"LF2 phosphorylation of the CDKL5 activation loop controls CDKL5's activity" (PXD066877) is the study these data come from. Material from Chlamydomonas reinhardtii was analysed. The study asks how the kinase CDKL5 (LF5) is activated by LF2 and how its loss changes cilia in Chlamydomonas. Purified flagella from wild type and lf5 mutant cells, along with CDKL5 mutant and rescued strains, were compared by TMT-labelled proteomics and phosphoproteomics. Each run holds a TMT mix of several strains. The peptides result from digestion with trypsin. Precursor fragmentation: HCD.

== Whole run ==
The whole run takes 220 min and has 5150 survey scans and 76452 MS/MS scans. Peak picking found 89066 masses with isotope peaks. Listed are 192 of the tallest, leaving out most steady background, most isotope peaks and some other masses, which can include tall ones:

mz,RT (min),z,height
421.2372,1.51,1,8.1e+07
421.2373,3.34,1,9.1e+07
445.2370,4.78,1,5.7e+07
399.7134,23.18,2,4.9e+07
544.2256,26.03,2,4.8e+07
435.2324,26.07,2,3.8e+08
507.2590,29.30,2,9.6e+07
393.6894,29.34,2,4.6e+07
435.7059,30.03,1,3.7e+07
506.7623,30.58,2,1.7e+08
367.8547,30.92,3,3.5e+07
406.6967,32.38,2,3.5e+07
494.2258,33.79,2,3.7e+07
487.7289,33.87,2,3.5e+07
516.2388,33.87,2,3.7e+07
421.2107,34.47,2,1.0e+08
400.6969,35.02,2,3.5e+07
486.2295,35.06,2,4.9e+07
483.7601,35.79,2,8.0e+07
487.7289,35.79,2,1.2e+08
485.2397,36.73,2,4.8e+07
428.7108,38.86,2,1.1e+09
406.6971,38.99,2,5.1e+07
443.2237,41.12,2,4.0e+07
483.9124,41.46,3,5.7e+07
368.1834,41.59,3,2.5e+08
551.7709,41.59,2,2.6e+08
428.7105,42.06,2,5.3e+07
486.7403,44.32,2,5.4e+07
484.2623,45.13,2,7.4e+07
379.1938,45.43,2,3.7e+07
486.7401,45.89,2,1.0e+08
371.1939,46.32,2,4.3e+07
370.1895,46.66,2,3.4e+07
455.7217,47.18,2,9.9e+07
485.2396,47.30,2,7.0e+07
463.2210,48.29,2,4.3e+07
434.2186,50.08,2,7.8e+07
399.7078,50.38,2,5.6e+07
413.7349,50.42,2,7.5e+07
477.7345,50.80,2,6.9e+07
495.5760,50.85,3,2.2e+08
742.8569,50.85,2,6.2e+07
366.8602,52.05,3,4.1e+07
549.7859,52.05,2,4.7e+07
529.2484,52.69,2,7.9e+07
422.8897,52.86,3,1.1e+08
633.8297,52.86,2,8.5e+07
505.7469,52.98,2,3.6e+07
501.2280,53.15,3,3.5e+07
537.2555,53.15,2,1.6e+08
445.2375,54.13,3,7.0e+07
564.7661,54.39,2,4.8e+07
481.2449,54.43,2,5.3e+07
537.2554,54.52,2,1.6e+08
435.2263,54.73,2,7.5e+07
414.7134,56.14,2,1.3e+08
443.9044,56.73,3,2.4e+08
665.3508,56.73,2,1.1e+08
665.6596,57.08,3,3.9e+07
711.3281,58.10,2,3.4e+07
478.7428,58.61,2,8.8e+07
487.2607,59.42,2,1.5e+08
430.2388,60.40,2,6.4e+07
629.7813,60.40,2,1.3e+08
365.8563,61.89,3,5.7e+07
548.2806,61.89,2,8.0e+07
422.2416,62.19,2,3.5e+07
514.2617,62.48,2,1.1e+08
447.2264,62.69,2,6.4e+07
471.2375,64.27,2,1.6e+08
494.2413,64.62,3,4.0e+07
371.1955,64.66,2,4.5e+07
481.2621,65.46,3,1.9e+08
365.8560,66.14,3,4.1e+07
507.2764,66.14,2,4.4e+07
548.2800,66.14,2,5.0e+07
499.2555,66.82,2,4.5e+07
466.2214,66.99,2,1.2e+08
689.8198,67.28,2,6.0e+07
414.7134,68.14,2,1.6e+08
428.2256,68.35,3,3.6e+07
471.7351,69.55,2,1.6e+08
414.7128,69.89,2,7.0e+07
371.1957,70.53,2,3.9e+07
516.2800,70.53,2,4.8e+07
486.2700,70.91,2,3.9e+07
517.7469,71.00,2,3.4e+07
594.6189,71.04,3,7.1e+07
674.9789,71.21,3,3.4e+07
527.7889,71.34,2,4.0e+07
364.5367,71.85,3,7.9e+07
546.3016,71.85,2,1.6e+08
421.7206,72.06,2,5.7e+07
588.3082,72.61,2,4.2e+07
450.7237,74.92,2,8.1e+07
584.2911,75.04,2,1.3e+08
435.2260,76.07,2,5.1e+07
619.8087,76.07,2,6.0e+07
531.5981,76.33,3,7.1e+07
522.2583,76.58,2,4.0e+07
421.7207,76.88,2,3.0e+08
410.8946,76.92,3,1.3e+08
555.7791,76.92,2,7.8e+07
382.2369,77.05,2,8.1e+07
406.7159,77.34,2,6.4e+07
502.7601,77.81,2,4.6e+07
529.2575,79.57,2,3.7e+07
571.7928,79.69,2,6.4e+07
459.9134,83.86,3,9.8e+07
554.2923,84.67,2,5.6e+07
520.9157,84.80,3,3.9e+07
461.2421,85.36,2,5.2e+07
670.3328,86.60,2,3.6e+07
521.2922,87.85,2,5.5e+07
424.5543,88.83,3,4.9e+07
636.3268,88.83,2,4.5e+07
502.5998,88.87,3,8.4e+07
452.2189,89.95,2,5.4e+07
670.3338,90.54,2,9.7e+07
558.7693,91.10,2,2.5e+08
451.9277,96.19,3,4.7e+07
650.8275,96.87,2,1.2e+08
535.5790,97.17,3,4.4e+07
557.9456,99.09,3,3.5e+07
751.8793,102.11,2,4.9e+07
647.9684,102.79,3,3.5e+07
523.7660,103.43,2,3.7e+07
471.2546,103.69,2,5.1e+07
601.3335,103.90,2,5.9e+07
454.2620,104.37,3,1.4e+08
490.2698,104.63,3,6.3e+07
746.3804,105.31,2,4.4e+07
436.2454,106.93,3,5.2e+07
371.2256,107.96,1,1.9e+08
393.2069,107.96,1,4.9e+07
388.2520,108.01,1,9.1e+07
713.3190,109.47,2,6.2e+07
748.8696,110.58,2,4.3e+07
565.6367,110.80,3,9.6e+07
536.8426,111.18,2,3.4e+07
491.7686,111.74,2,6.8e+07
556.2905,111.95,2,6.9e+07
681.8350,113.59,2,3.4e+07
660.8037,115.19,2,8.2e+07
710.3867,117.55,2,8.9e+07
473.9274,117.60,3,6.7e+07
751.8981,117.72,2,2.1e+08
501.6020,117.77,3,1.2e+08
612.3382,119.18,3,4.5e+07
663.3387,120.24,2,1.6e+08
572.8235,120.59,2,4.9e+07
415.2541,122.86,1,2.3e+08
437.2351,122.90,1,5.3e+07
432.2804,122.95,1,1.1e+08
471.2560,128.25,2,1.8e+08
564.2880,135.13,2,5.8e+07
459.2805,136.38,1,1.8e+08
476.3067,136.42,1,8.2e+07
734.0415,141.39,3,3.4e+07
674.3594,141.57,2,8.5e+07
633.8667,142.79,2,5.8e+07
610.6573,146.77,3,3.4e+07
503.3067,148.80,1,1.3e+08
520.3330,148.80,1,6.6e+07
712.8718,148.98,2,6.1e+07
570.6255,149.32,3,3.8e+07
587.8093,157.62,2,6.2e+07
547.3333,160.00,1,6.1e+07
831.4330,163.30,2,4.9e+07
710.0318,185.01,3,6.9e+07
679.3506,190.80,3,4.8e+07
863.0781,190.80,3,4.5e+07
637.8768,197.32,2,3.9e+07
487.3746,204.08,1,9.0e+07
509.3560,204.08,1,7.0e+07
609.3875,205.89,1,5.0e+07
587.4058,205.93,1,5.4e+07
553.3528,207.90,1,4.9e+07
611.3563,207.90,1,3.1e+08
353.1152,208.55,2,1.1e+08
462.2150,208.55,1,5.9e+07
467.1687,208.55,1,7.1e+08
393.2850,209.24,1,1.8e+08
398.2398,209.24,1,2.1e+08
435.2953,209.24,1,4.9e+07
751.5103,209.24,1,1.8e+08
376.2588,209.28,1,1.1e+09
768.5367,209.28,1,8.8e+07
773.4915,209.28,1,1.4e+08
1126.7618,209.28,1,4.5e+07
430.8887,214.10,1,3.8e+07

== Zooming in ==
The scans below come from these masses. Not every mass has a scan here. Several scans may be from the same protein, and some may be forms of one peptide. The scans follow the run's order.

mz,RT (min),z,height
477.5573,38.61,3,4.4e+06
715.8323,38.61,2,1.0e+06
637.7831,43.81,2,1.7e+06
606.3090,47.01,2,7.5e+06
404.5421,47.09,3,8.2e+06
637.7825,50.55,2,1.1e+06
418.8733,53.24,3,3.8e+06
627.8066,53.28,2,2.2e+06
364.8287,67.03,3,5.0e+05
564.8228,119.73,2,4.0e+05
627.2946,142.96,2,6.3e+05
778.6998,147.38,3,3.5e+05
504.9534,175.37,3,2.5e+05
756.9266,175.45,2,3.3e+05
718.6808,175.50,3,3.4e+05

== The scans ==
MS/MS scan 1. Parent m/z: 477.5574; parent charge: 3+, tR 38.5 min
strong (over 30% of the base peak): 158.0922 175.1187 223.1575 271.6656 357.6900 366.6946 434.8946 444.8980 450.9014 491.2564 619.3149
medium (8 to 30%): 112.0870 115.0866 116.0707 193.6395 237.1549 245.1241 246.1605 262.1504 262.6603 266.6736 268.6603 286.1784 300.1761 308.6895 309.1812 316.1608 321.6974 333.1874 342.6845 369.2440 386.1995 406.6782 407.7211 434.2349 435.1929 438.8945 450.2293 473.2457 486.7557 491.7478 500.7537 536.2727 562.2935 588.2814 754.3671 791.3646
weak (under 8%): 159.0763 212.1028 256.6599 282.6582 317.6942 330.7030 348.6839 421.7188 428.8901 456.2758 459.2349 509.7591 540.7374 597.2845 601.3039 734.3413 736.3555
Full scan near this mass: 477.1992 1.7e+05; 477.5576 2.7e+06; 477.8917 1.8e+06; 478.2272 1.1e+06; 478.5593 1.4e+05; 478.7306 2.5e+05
Leading candidate: (+229.16)-RSS(+79.97)GDGAGTASR 95%
Protein: mitogen-activated protein kinase kinase kinase (CHLRE_17g728700v5, A0A2K3CQT2)
Annotated peaks: 175.1187 y1; 262.1504 y2; 333.1874 y3; 434.2349 y4; 491.2564 y5; 562.2935 y6; 619.3149 y7; 734.3413 y8; 791.3646 y9; 193.6395 b1++; 237.1549 b2++; 406.6782 b5++; 435.1929 b6++; 158.0922 y1-NH3; 245.1241 y2-NH3; 316.1608 y3-NH3; 473.2457 y5-H2O; 601.3039 y7-H2O; 456.2758 b2-NH3; 271.6656 b3-H3PO4++; 300.1761 b4-H3PO4++; 357.6900 b5-H3PO4++; 386.1995 b6-H3PO4++; 421.7188 b7-H3PO4++; 450.2293 b8-H3PO4++; 500.7537 b9-H3PO4++; 540.7374 b9-H2O++; 536.2727 b10-H3PO4++; 444.8980 precursor-H3PO4+++; 159.0763 internal GT; 112.0870 imm R-NH3

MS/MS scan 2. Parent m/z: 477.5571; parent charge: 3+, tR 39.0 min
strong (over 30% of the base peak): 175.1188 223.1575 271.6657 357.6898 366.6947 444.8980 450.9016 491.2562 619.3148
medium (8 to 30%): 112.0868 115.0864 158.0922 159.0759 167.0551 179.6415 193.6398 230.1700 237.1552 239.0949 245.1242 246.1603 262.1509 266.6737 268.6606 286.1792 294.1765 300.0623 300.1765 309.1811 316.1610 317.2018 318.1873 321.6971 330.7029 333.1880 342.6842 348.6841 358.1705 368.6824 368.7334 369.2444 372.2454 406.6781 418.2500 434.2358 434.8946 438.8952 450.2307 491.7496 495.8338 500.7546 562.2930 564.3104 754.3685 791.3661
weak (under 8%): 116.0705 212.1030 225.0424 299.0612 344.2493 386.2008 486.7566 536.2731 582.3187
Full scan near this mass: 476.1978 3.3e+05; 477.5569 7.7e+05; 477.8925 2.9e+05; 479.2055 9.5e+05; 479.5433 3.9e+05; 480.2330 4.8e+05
Same precursor as scan 1. Recurring here: that scan's y1, y2, y3, y4, y5, y6, y7 and y9.
Leading candidate: (+229.16)-RSS(+79.97)GDGAGTASR 90% or (+229.16)-RS(+79.97)SGDGAGTASR 5%
Protein: mitogen-activated protein kinase kinase kinase (CHLRE_17g728700v5, A0A2K3CQT2)
Annotated peaks (top candidate): 175.1188 y1; 262.1509 y2; 333.1880 y3; 434.2358 y4; 491.2562 y5; 562.2930 y6; 619.3148 y7; 791.3661 y9; 193.6398 b1++; 237.1552 b2++; 406.6781 b5++; 158.0922 y1-NH3; 245.1242 y2-NH3; 316.1610 y3-NH3; 271.6657 b3-H3PO4++; 300.1765 b4-H3PO4++; 357.6898 b5-H3PO4++; 386.2008 b6-H3PO4++; 450.2307 b8-H3PO4++; 500.7546 b9-H3PO4++; 536.2731 b10-H3PO4++; 444.8980 precursor-H3PO4+++; 159.0759 internal GT; 112.0868 imm R-NH3; 230.1700 cleaved tag

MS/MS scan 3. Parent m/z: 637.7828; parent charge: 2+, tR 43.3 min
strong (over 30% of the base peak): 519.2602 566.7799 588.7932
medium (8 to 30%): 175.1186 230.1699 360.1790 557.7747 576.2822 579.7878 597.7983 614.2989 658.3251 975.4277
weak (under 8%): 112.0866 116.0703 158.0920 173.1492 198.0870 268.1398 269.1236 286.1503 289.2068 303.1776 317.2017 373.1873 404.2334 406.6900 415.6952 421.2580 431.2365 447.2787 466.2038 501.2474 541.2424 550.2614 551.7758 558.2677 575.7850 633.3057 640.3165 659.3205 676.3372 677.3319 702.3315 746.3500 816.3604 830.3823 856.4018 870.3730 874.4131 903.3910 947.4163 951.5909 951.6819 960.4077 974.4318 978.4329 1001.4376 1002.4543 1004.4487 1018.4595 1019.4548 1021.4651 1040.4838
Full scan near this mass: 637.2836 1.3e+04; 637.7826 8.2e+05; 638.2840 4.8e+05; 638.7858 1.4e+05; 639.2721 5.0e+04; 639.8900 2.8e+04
Leading candidate: (+229.16)-SSDGGAGT(+79.97)ASR 55% or (+229.16)-SSGDGAGT(+79.97)ASR 15%
Annotated peaks (top candidate): 175.1186 y1; 317.2017 b1; 404.2334 b2; 519.2602 b3; 576.2822 b4; 633.3057 b5; 158.0920 y1-NH3; 658.3251 y8-H3PO4; 501.2474 b3-H2O; 558.2677 b4-H2O; 289.2068 a1; 588.7932 precursor-H3PO4++; 112.0866 imm R-NH3; 230.1699 cleaved tag

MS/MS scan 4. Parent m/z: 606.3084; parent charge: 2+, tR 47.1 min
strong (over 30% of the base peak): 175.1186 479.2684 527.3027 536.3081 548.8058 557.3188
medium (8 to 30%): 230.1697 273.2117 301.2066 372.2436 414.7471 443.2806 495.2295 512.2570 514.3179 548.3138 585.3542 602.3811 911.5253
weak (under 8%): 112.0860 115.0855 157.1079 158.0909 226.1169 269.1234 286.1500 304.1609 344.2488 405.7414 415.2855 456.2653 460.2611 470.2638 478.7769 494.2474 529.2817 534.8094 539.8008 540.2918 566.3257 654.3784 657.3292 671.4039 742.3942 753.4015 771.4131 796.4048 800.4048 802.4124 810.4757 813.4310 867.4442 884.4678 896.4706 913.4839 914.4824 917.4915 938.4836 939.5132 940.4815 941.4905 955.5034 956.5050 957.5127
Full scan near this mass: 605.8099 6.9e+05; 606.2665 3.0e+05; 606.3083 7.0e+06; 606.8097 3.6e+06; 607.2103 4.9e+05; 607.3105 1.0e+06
Leading candidate: (+229.16)-AAAAAS(+79.97)RER 99%
Protein: Uncharacterized protein (CHLRE_01g034500v5, A0A2K3E742)
Annotated peaks: 175.1186 y1; 304.1609 y2; 460.2611 y3; 301.2066 b1; 372.2436 b2; 443.2806 b3; 514.3179 b4; 585.3542 b5; 157.1079 y1-H2O; 158.0909 y1-NH3; 286.1500 y2-H2O; 529.2817 y4-H3PO4; 742.3942 y7-H3PO4; 813.4310 y8-H3PO4; 654.3784 b6-H3PO4; 810.4757 b7-H3PO4; 405.7414 b7-H3PO4++; 939.5132 b8-H3PO4; 470.2638 b8-H3PO4++; 273.2117 a1; 344.2488 a2; 415.2855 a3; 557.3188 precursor-H3PO4++; 112.0860 imm R-NH3; 230.1697 cleaved tag

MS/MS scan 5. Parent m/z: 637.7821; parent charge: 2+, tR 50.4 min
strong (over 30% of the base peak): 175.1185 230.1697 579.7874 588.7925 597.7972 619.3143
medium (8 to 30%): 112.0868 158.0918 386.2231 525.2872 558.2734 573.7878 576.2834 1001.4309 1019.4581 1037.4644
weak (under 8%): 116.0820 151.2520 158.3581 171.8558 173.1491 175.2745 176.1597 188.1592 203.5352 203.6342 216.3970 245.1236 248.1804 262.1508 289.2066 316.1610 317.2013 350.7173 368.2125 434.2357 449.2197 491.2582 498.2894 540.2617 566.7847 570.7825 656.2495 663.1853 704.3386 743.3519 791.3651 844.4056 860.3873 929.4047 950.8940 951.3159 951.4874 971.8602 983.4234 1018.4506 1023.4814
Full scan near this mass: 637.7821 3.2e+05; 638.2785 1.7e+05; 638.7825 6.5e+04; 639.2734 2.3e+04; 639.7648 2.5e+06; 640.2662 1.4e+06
Compared with scan 2, this peptide measures about 156.10 Da lighter. Recurring here: that scan's y1, y2, y4, y5, y7 and y9.
Leading candidate: (+229.16)-SS(+79.97)GDGAGTASR 95%
Protein: mitogen-activated protein kinase kinase kinase (CHLRE_17g728700v5, A0A2K3CQT2)
Annotated peaks: 175.1185 y1; 262.1508 y2; 434.2357 y4; 491.2582 y5; 619.3143 y7; 791.3651 y9; 317.2013 b1; 656.2495 b4; 158.0918 y1-NH3; 245.1236 y2-NH3; 316.1610 y3-NH3; 860.3873 y10-H3PO4; 386.2231 b2-H3PO4; 558.2734 b4-H3PO4; 743.3519 b7-H3PO4; 844.4056 b8-H3PO4; 289.2066 a1; 588.7925 precursor-H3PO4++; 112.0868 imm R-NH3; 230.1697 cleaved tag

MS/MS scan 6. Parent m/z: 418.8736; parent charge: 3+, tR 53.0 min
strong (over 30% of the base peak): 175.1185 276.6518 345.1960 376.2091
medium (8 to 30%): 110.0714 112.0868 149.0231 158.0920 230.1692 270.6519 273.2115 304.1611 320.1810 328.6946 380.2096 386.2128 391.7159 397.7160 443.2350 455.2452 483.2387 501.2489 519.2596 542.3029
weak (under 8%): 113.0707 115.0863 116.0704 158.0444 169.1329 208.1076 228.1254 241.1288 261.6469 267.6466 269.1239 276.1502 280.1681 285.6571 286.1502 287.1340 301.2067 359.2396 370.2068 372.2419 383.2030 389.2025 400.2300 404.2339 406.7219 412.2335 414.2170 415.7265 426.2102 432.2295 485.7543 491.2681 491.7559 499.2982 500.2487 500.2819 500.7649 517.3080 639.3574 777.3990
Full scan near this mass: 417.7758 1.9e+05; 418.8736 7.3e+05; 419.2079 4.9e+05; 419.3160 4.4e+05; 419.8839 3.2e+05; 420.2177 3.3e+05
Leading candidate: (+229.16)-DSS(+79.97)PVRER 95%
Protein: mitogen-activated protein kinase kinase kinase (CHLRE_17g728700v5, A0A2K3CQT2)
Annotated peaks: 175.1185 y1; 304.1611 y2; 280.1681 y4++; 328.6946 y5++; 345.1960 b1; 432.2295 b2; 158.0920 y1-NH3; 286.1502 y2-H2O; 287.1340 y2-NH3; 443.2350 y3-NH3; 542.3029 y4-NH3; 639.3574 y5-NH3; 320.1810 y5-NH3++; 406.7219 y7-H3PO4++; 414.2170 b2-H2O; 501.2489 b3-H3PO4; 491.7559 b7-H3PO4++; 404.2339 a2; 386.2128 precursor-H3PO4+++; 112.0868 imm R-NH3; 230.1692 cleaved tag

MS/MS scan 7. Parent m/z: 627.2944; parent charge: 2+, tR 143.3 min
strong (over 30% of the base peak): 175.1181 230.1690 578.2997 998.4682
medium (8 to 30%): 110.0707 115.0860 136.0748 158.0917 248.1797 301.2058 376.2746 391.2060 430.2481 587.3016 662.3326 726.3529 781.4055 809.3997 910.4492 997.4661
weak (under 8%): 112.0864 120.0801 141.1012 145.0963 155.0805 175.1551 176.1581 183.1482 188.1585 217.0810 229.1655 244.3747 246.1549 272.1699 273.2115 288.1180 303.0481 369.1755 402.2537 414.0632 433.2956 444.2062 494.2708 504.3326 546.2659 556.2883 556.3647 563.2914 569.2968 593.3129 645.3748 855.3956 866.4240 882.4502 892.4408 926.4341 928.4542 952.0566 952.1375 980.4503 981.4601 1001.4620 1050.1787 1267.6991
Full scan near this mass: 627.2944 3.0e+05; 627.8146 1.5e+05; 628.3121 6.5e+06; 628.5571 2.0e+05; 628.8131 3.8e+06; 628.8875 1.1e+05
Leading candidate: (+229.16)-AEYS(+79.97)FTAR 90%
Protein: asparagine--tRNA ligase (CHLRE_03g193800v5, A0A2K3DYJ4)
Annotated peaks: 175.1181 y1; 246.1549 y2; 494.2708 y4; 301.2058 b1; 430.2481 b2; 593.3129 b3; 158.0917 y1-NH3; 563.2914 y5-H3PO4; 726.3529 y6-H3PO4; 855.3956 y7-H3PO4; 662.3326 b4-H3PO4; 809.3997 b5-H3PO4; 910.4492 b6-H3PO4; 273.2115 a1; 402.2537 a2; 578.2997 precursor-H3PO4++; 112.0864 imm R-NH3; 120.0801 imm F; 136.0748 imm Y; 230.1690 cleaved tag

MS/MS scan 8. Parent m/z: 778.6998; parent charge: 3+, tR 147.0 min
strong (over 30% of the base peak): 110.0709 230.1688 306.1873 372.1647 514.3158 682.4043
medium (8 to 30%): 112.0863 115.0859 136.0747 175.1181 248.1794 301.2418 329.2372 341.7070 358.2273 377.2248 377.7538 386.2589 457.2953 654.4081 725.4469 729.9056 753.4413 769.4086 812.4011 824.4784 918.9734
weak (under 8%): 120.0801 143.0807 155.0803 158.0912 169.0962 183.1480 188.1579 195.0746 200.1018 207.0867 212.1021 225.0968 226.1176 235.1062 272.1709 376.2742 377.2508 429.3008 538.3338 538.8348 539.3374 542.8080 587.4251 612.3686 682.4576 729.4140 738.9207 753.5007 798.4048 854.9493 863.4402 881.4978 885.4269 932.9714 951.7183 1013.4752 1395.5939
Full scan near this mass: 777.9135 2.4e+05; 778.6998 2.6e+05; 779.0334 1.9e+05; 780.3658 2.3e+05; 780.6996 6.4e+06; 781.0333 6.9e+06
Leading candidate: (+229.16)-VGAGPAAAGNNNEDRLQHS(+79.97)F 99%
Protein: mitogen-activated protein kinase kinase kinase (CHLRE_17g728700v5, A0A2K3CQT2)
Annotated peaks: 329.2372 b1; 386.2589 b2; 457.2953 b3; 514.3158 b4; 682.4043 b6; 753.4413 b7; 824.4784 b8; 881.4978 b9; 812.4011 b15++; 932.9714 b17++; 235.1062 y2-H3PO4; 372.1647 y3-H3PO4; 769.4086 y6-H3PO4; 1013.4752 y8-H3PO4; 301.2418 a1; 429.3008 a3; 654.4081 a6; 725.4469 a7; 115.0859 internal AA-CO; 143.0807 internal AA; 155.0803 internal GP; 169.0962 internal PA; 200.1018 internal AAG; 226.1176 internal AGP; 110.0709 imm H; 112.0863 imm R-NH3; 120.0801 imm F; 230.1688 cleaved tag

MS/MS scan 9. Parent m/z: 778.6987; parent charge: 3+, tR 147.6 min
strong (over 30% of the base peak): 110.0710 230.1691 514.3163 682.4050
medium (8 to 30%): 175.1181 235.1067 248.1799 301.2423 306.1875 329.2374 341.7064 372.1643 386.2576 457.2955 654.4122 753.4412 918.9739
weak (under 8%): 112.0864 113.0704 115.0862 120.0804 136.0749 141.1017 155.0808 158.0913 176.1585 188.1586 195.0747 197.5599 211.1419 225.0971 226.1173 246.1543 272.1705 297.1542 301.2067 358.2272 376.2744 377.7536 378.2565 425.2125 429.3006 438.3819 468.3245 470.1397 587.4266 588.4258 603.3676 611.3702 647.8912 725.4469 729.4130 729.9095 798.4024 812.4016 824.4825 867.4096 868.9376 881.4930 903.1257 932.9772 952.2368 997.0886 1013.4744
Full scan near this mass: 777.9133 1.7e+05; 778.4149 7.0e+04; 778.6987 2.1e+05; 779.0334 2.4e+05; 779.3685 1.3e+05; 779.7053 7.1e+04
Same precursor as scan 8. Recurring here: scan 8's b3, b4, b6, b7, b8, b9, b15++ and b17++.
Leading candidate: (+229.16)-VGAGPAAAGNNNEDRLQHS(+79.97)F 99%
Protein: mitogen-activated protein kinase kinase kinase (CHLRE_17g728700v5, A0A2K3CQT2)
Annotated peaks: 470.1397 y3; 329.2374 b1; 386.2576 b2; 457.2955 b3; 514.3163 b4; 611.3702 b5; 682.4050 b6; 753.4412 b7; 824.4825 b8; 881.4930 b9; 812.4016 b15++; 868.9376 b16++; 932.9772 b17++; 235.1067 y2-H3PO4; 372.1643 y3-H3PO4; 1013.4744 y8-H3PO4; 301.2423 a1; 429.3006 a3; 654.4122 a6; 725.4469 a7; 155.0808 internal GP; 226.1173 internal AGP; 297.1542 internal AGPA; 110.0710 imm H; 112.0864 imm R-NH3; 120.0804 imm F; 230.1691 cleaved tag

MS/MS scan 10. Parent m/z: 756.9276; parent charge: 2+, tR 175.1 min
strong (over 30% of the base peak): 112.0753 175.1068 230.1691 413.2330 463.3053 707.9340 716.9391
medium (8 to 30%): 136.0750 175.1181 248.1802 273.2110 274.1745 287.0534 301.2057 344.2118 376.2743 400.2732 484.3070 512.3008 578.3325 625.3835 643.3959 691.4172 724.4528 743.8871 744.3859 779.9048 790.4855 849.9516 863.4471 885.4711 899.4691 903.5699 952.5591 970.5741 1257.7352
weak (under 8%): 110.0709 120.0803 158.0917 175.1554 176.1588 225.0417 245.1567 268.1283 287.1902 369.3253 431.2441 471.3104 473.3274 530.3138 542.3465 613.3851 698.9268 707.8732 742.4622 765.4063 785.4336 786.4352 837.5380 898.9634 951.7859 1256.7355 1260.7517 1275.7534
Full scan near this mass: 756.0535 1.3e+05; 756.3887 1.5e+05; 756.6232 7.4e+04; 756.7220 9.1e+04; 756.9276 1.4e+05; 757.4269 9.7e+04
Leading candidate: (+229.16)-GGS(+79.97)VIVIDSK(+229.16) 99%
Protein: Thioredoxin H-type (TRXH, P80028)
Annotated peaks: 376.2743 y1; 463.3053 y2; 578.3325 y3; 691.4172 y4; 790.4855 y5; 903.5699 y6; 287.1902 b1; 344.2118 b2; 413.2330 b3-H3PO4; 512.3008 b4-H3PO4; 625.3835 b5-H3PO4; 724.4528 b6-H3PO4; 837.5380 b7-H3PO4; 952.5591 b8-H3PO4; 707.9340 precursor-H3PO4++; 230.1691 cleaved tag

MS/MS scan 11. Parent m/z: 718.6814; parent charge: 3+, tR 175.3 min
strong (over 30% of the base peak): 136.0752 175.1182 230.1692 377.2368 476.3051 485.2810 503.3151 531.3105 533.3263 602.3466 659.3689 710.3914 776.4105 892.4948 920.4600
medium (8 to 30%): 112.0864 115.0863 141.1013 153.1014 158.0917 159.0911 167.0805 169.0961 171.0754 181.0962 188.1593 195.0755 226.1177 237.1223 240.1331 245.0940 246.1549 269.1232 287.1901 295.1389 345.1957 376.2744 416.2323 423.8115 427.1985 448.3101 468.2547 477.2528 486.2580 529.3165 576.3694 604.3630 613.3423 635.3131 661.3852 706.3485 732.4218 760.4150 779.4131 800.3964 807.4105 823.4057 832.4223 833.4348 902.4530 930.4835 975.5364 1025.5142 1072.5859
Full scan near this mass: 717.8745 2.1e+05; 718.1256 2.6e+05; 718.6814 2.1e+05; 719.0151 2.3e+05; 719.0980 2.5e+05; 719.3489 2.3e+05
Leading candidate: (+229.16)-FVGAGDGSPM(+15.99)LS(+79.97)PQPAAAR 99%
Protein: Uncharacterized protein (CHLRE_01g034500v5, A0A2K3E742)
Annotated peaks: 175.1182 y1; 246.1549 y2; 485.2810 y5; 613.3423 y6; 710.3914 y7; 377.2368 b1; 476.3051 b2; 533.3263 b3; 604.3630 b4; 661.3852 b5; 776.4105 b6; 833.4348 b7; 920.4600 b8; 158.0917 y1-NH3; 468.2547 y5-NH3; 779.4131 y8-H3PO4; 892.4948 y9-H3PO4; 902.4530 b8-H2O; 448.3101 a2; 576.3694 a4; 141.1013 internal PA-CO; 169.0961 internal PA; 226.1177 internal PQ; 240.1331 internal PAA; 245.0940 internal PM(+15.99); 112.0864 imm R-NH3; 230.1692 cleaved tag

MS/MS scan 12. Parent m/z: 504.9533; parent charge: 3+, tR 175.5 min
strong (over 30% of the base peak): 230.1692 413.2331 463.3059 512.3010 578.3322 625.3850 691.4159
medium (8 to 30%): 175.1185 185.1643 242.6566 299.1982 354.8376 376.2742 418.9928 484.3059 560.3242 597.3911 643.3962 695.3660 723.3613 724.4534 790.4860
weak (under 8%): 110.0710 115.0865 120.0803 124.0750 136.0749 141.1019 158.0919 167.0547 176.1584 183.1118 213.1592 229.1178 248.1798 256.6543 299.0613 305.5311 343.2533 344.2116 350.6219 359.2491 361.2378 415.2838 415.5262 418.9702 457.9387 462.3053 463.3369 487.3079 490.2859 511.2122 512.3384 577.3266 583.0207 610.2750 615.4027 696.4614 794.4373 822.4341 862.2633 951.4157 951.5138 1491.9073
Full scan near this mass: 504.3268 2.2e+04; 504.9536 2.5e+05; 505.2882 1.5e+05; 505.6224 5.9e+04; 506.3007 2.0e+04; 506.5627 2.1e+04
Same neutral mass as scan 10, in a different charge state and at about the same time. The peaks in common include that scan's b2, y1, y2, y3, y4 and y5.
Leading candidate: (+229.16)-GGS(+79.97)VIVIDSK(+229.16) 99%
Protein: Thioredoxin H-type (TRXH, P80028)
Annotated peaks: 376.2742 y1; 463.3059 y2; 578.3322 y3; 691.4159 y4; 790.4860 y5; 344.2116 b2; 511.2122 b3; 610.2750 b4; 723.3613 b5; 822.4341 b6; 359.2491 y1-NH3; 560.3242 y3-H2O; 413.2331 b3-H3PO4; 512.3010 b4-H3PO4; 625.3850 b5-H3PO4; 724.4534 b6-H3PO4; 695.3660 a5; 794.4373 a6; 185.1643 internal VI-CO; 213.1592 internal VI; 229.1178 internal ID; 230.1692 cleaved tag

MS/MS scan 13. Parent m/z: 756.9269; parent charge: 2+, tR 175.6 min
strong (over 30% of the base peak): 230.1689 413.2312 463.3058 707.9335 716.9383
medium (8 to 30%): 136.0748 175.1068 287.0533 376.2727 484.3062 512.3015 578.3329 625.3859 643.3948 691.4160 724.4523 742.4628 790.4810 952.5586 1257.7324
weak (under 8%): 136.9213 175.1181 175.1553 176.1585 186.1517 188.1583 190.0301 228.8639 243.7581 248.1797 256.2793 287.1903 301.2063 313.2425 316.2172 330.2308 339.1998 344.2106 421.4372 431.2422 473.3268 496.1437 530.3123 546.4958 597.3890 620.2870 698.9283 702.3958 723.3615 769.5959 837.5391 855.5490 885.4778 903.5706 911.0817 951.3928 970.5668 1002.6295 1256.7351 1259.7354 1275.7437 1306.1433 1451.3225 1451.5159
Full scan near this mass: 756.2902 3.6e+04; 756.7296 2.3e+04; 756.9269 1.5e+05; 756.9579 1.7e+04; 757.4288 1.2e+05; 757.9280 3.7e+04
The same neutral mass as scan 12, at another charge and at about the same time. Recurring here: scan 12's b2, b5, y1, y2, y3, y4 and y5.
Leading candidate: (+229.16)-GGS(+79.97)VIVIDSK(+229.16) 99%
Protein: Thioredoxin H-type (TRXH, P80028)
Annotated peaks: 376.2727 y1; 463.3058 y2; 578.3329 y3; 691.4160 y4; 790.4810 y5; 903.5706 y6; 1002.6295 y7; 287.1903 b1; 344.2106 b2; 723.3615 b5; 413.2312 b3-H3PO4; 512.3015 b4-H3PO4; 625.3859 b5-H3PO4; 724.4523 b6-H3PO4; 837.5391 b7-H3PO4; 952.5586 b8-H3PO4; 316.2172 a2; 707.9335 precursor-H3PO4++; 230.1689 cleaved tag

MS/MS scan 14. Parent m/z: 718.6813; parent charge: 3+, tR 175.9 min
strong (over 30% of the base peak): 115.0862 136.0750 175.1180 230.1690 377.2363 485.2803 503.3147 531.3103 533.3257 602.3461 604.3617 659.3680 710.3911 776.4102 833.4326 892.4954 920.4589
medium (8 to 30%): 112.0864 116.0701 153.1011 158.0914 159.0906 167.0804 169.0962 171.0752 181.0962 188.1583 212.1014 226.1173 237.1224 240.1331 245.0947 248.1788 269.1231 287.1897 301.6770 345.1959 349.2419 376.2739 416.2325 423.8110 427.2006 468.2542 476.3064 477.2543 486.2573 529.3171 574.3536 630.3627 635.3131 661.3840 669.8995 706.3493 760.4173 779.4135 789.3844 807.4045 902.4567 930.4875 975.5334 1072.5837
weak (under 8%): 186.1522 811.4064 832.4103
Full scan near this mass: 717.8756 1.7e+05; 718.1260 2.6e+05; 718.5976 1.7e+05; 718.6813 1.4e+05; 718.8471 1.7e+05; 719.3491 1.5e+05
The same precursor as scan 11. Recurring here: that scan's b4, b5, b6, b7, b8, y1, y5 and y7.
Leading candidate: (+229.16)-FVGAGDGSPM(+15.99)LS(+79.97)PQPAAAR 99%
Protein: Uncharacterized protein (CHLRE_01g034500v5, A0A2K3E742)
Annotated peaks: 175.1180 y1; 485.2803 y5; 710.3911 y7; 377.2363 b1; 476.3064 b2; 533.3257 b3; 604.3617 b4; 661.3840 b5; 776.4102 b6; 833.4326 b7; 920.4589 b8; 158.0914 y1-NH3; 468.2542 y5-NH3; 779.4135 y8-H3PO4; 892.4954 y9-H3PO4; 902.4567 b8-H2O; 349.2419 a1; 240.1331 internal PAA; 112.0864 imm R-NH3; 230.1690 cleaved tag

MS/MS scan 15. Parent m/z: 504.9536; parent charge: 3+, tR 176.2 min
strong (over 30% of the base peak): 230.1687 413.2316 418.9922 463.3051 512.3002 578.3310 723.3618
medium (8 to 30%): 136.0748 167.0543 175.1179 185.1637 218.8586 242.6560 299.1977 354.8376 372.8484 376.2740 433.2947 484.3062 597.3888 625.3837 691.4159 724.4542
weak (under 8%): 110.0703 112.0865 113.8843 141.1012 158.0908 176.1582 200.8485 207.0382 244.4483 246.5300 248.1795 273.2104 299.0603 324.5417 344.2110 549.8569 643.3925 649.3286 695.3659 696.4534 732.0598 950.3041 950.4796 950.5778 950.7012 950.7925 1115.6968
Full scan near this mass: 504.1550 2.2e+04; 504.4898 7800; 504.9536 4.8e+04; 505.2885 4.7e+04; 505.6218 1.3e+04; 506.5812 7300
Same neutral mass as scan 13, in a different charge state. The peaks in common include scan 13's b2, b5, y1, y2, y3 and y4.
Leading candidate: (+229.16)-GGS(+79.97)VIVIDSK(+229.16) 99%
Protein: Thioredoxin H-type (TRXH, P80028)
Annotated peaks: 376.2740 y1; 463.3051 y2; 578.3310 y3; 691.4159 y4; 344.2110 b2; 723.3618 b5; 413.2316 b3-H3PO4; 512.3002 b4-H3PO4; 625.3837 b5-H3PO4; 724.4542 b6-H3PO4; 695.3659 a5; 230.1687 cleaved tag

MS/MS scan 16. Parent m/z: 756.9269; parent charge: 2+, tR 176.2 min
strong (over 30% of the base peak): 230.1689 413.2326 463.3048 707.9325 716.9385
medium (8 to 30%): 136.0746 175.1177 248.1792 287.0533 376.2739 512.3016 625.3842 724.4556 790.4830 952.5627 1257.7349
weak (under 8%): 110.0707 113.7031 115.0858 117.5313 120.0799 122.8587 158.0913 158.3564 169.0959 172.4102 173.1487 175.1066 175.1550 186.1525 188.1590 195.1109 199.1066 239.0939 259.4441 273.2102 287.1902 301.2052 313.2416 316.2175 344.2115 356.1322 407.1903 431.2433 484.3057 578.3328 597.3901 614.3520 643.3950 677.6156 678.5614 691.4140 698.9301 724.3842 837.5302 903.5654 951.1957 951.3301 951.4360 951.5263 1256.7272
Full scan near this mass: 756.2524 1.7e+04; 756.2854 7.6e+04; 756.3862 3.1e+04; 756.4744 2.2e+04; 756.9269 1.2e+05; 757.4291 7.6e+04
Same precursor as scan 13. Recurring here: scan 13's b1, b2, y1, y2, y3, y4, y5 and y6.
Leading candidate: (+229.16)-GGS(+79.97)VIVIDSK(+229.16) 99%
Protein: Thioredoxin H-type (TRXH, P80028)
Annotated peaks: 376.2739 y1; 463.3048 y2; 578.3328 y3; 691.4140 y4; 790.4830 y5; 903.5654 y6; 287.1902 b1; 344.2115 b2; 413.2326 b3-H3PO4; 512.3016 b4-H3PO4; 625.3842 b5-H3PO4; 724.4556 b6-H3PO4; 837.5302 b7-H3PO4; 952.5627 b8-H3PO4; 316.2175 a2; 707.9325 precursor-H3PO4++; 230.1689 cleaved tag

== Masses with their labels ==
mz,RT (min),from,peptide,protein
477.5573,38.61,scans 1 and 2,(+229.16)-RSS(+79.97)GDGAGTASR,mitogen-activated protein kinase kinase kinase (A0A2K3CQT2)
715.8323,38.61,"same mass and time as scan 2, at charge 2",(+229.16)-RSS(+79.97)GDGAGTASR (site uncertain),mitogen-activated protein kinase kinase kinase (A0A2K3CQT2)
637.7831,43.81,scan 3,(+229.16)-SSDGGAGT(+79.97)ASR (uncertain),-
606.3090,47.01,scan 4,(+229.16)-AAAAAS(+79.97)RER,Uncharacterized protein (A0A2K3E742)
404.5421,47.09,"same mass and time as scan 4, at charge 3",(+229.16)-AAAAAS(+79.97)RER,Uncharacterized protein (A0A2K3E742)
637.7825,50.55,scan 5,(+229.16)-SS(+79.97)GDGAGTASR,mitogen-activated protein kinase kinase kinase (A0A2K3CQT2)
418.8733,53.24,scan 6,(+229.16)-DSS(+79.97)PVRER,mitogen-activated protein kinase kinase kinase (A0A2K3CQT2)
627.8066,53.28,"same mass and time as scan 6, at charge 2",(+229.16)-DSS(+79.97)PVRER,mitogen-activated protein kinase kinase kinase (A0A2K3CQT2)
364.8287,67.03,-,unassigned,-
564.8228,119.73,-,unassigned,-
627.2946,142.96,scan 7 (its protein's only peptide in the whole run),(+229.16)-AEYS(+79.97)FTAR,asparagine--tRNA ligase (A0A2K3DYJ4) (rests on one peptide)
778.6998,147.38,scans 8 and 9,(+229.16)-VGAGPAAAGNNNEDRLQHS(+79.97)F,mitogen-activated protein kinase kinase kinase (A0A2K3CQT2)
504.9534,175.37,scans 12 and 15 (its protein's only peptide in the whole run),(+229.16)-GGS(+79.97)VIVIDSK(+229.16),TRXH (rests on one peptide)
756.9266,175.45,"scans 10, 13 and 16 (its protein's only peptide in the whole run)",(+229.16)-GGS(+79.97)VIVIDSK(+229.16),TRXH (rests on one peptide)
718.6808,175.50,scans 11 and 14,(+229.16)-FVGAGDGSPM(+15.99)LS(+79.97)PQPAAAR,Uncharacterized protein (A0A2K3E742)

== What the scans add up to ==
- Scans 1, 2, 5, 6, 8 and 9: 4 peptides of mitogen-activated protein kinase kinase kinase (CHLRE_17g728700v5, A0A2K3CQT2). These scans cover residues 1053-1064, 1178-1185 and 1564-1583 of its 1583 residues.
- Scans 4, 11 and 14: 2 peptides of Uncharacterized protein (CHLRE_01g034500v5, A0A2K3E742). These scans cover residues 91-99 and 172-190 of its 4587 residues.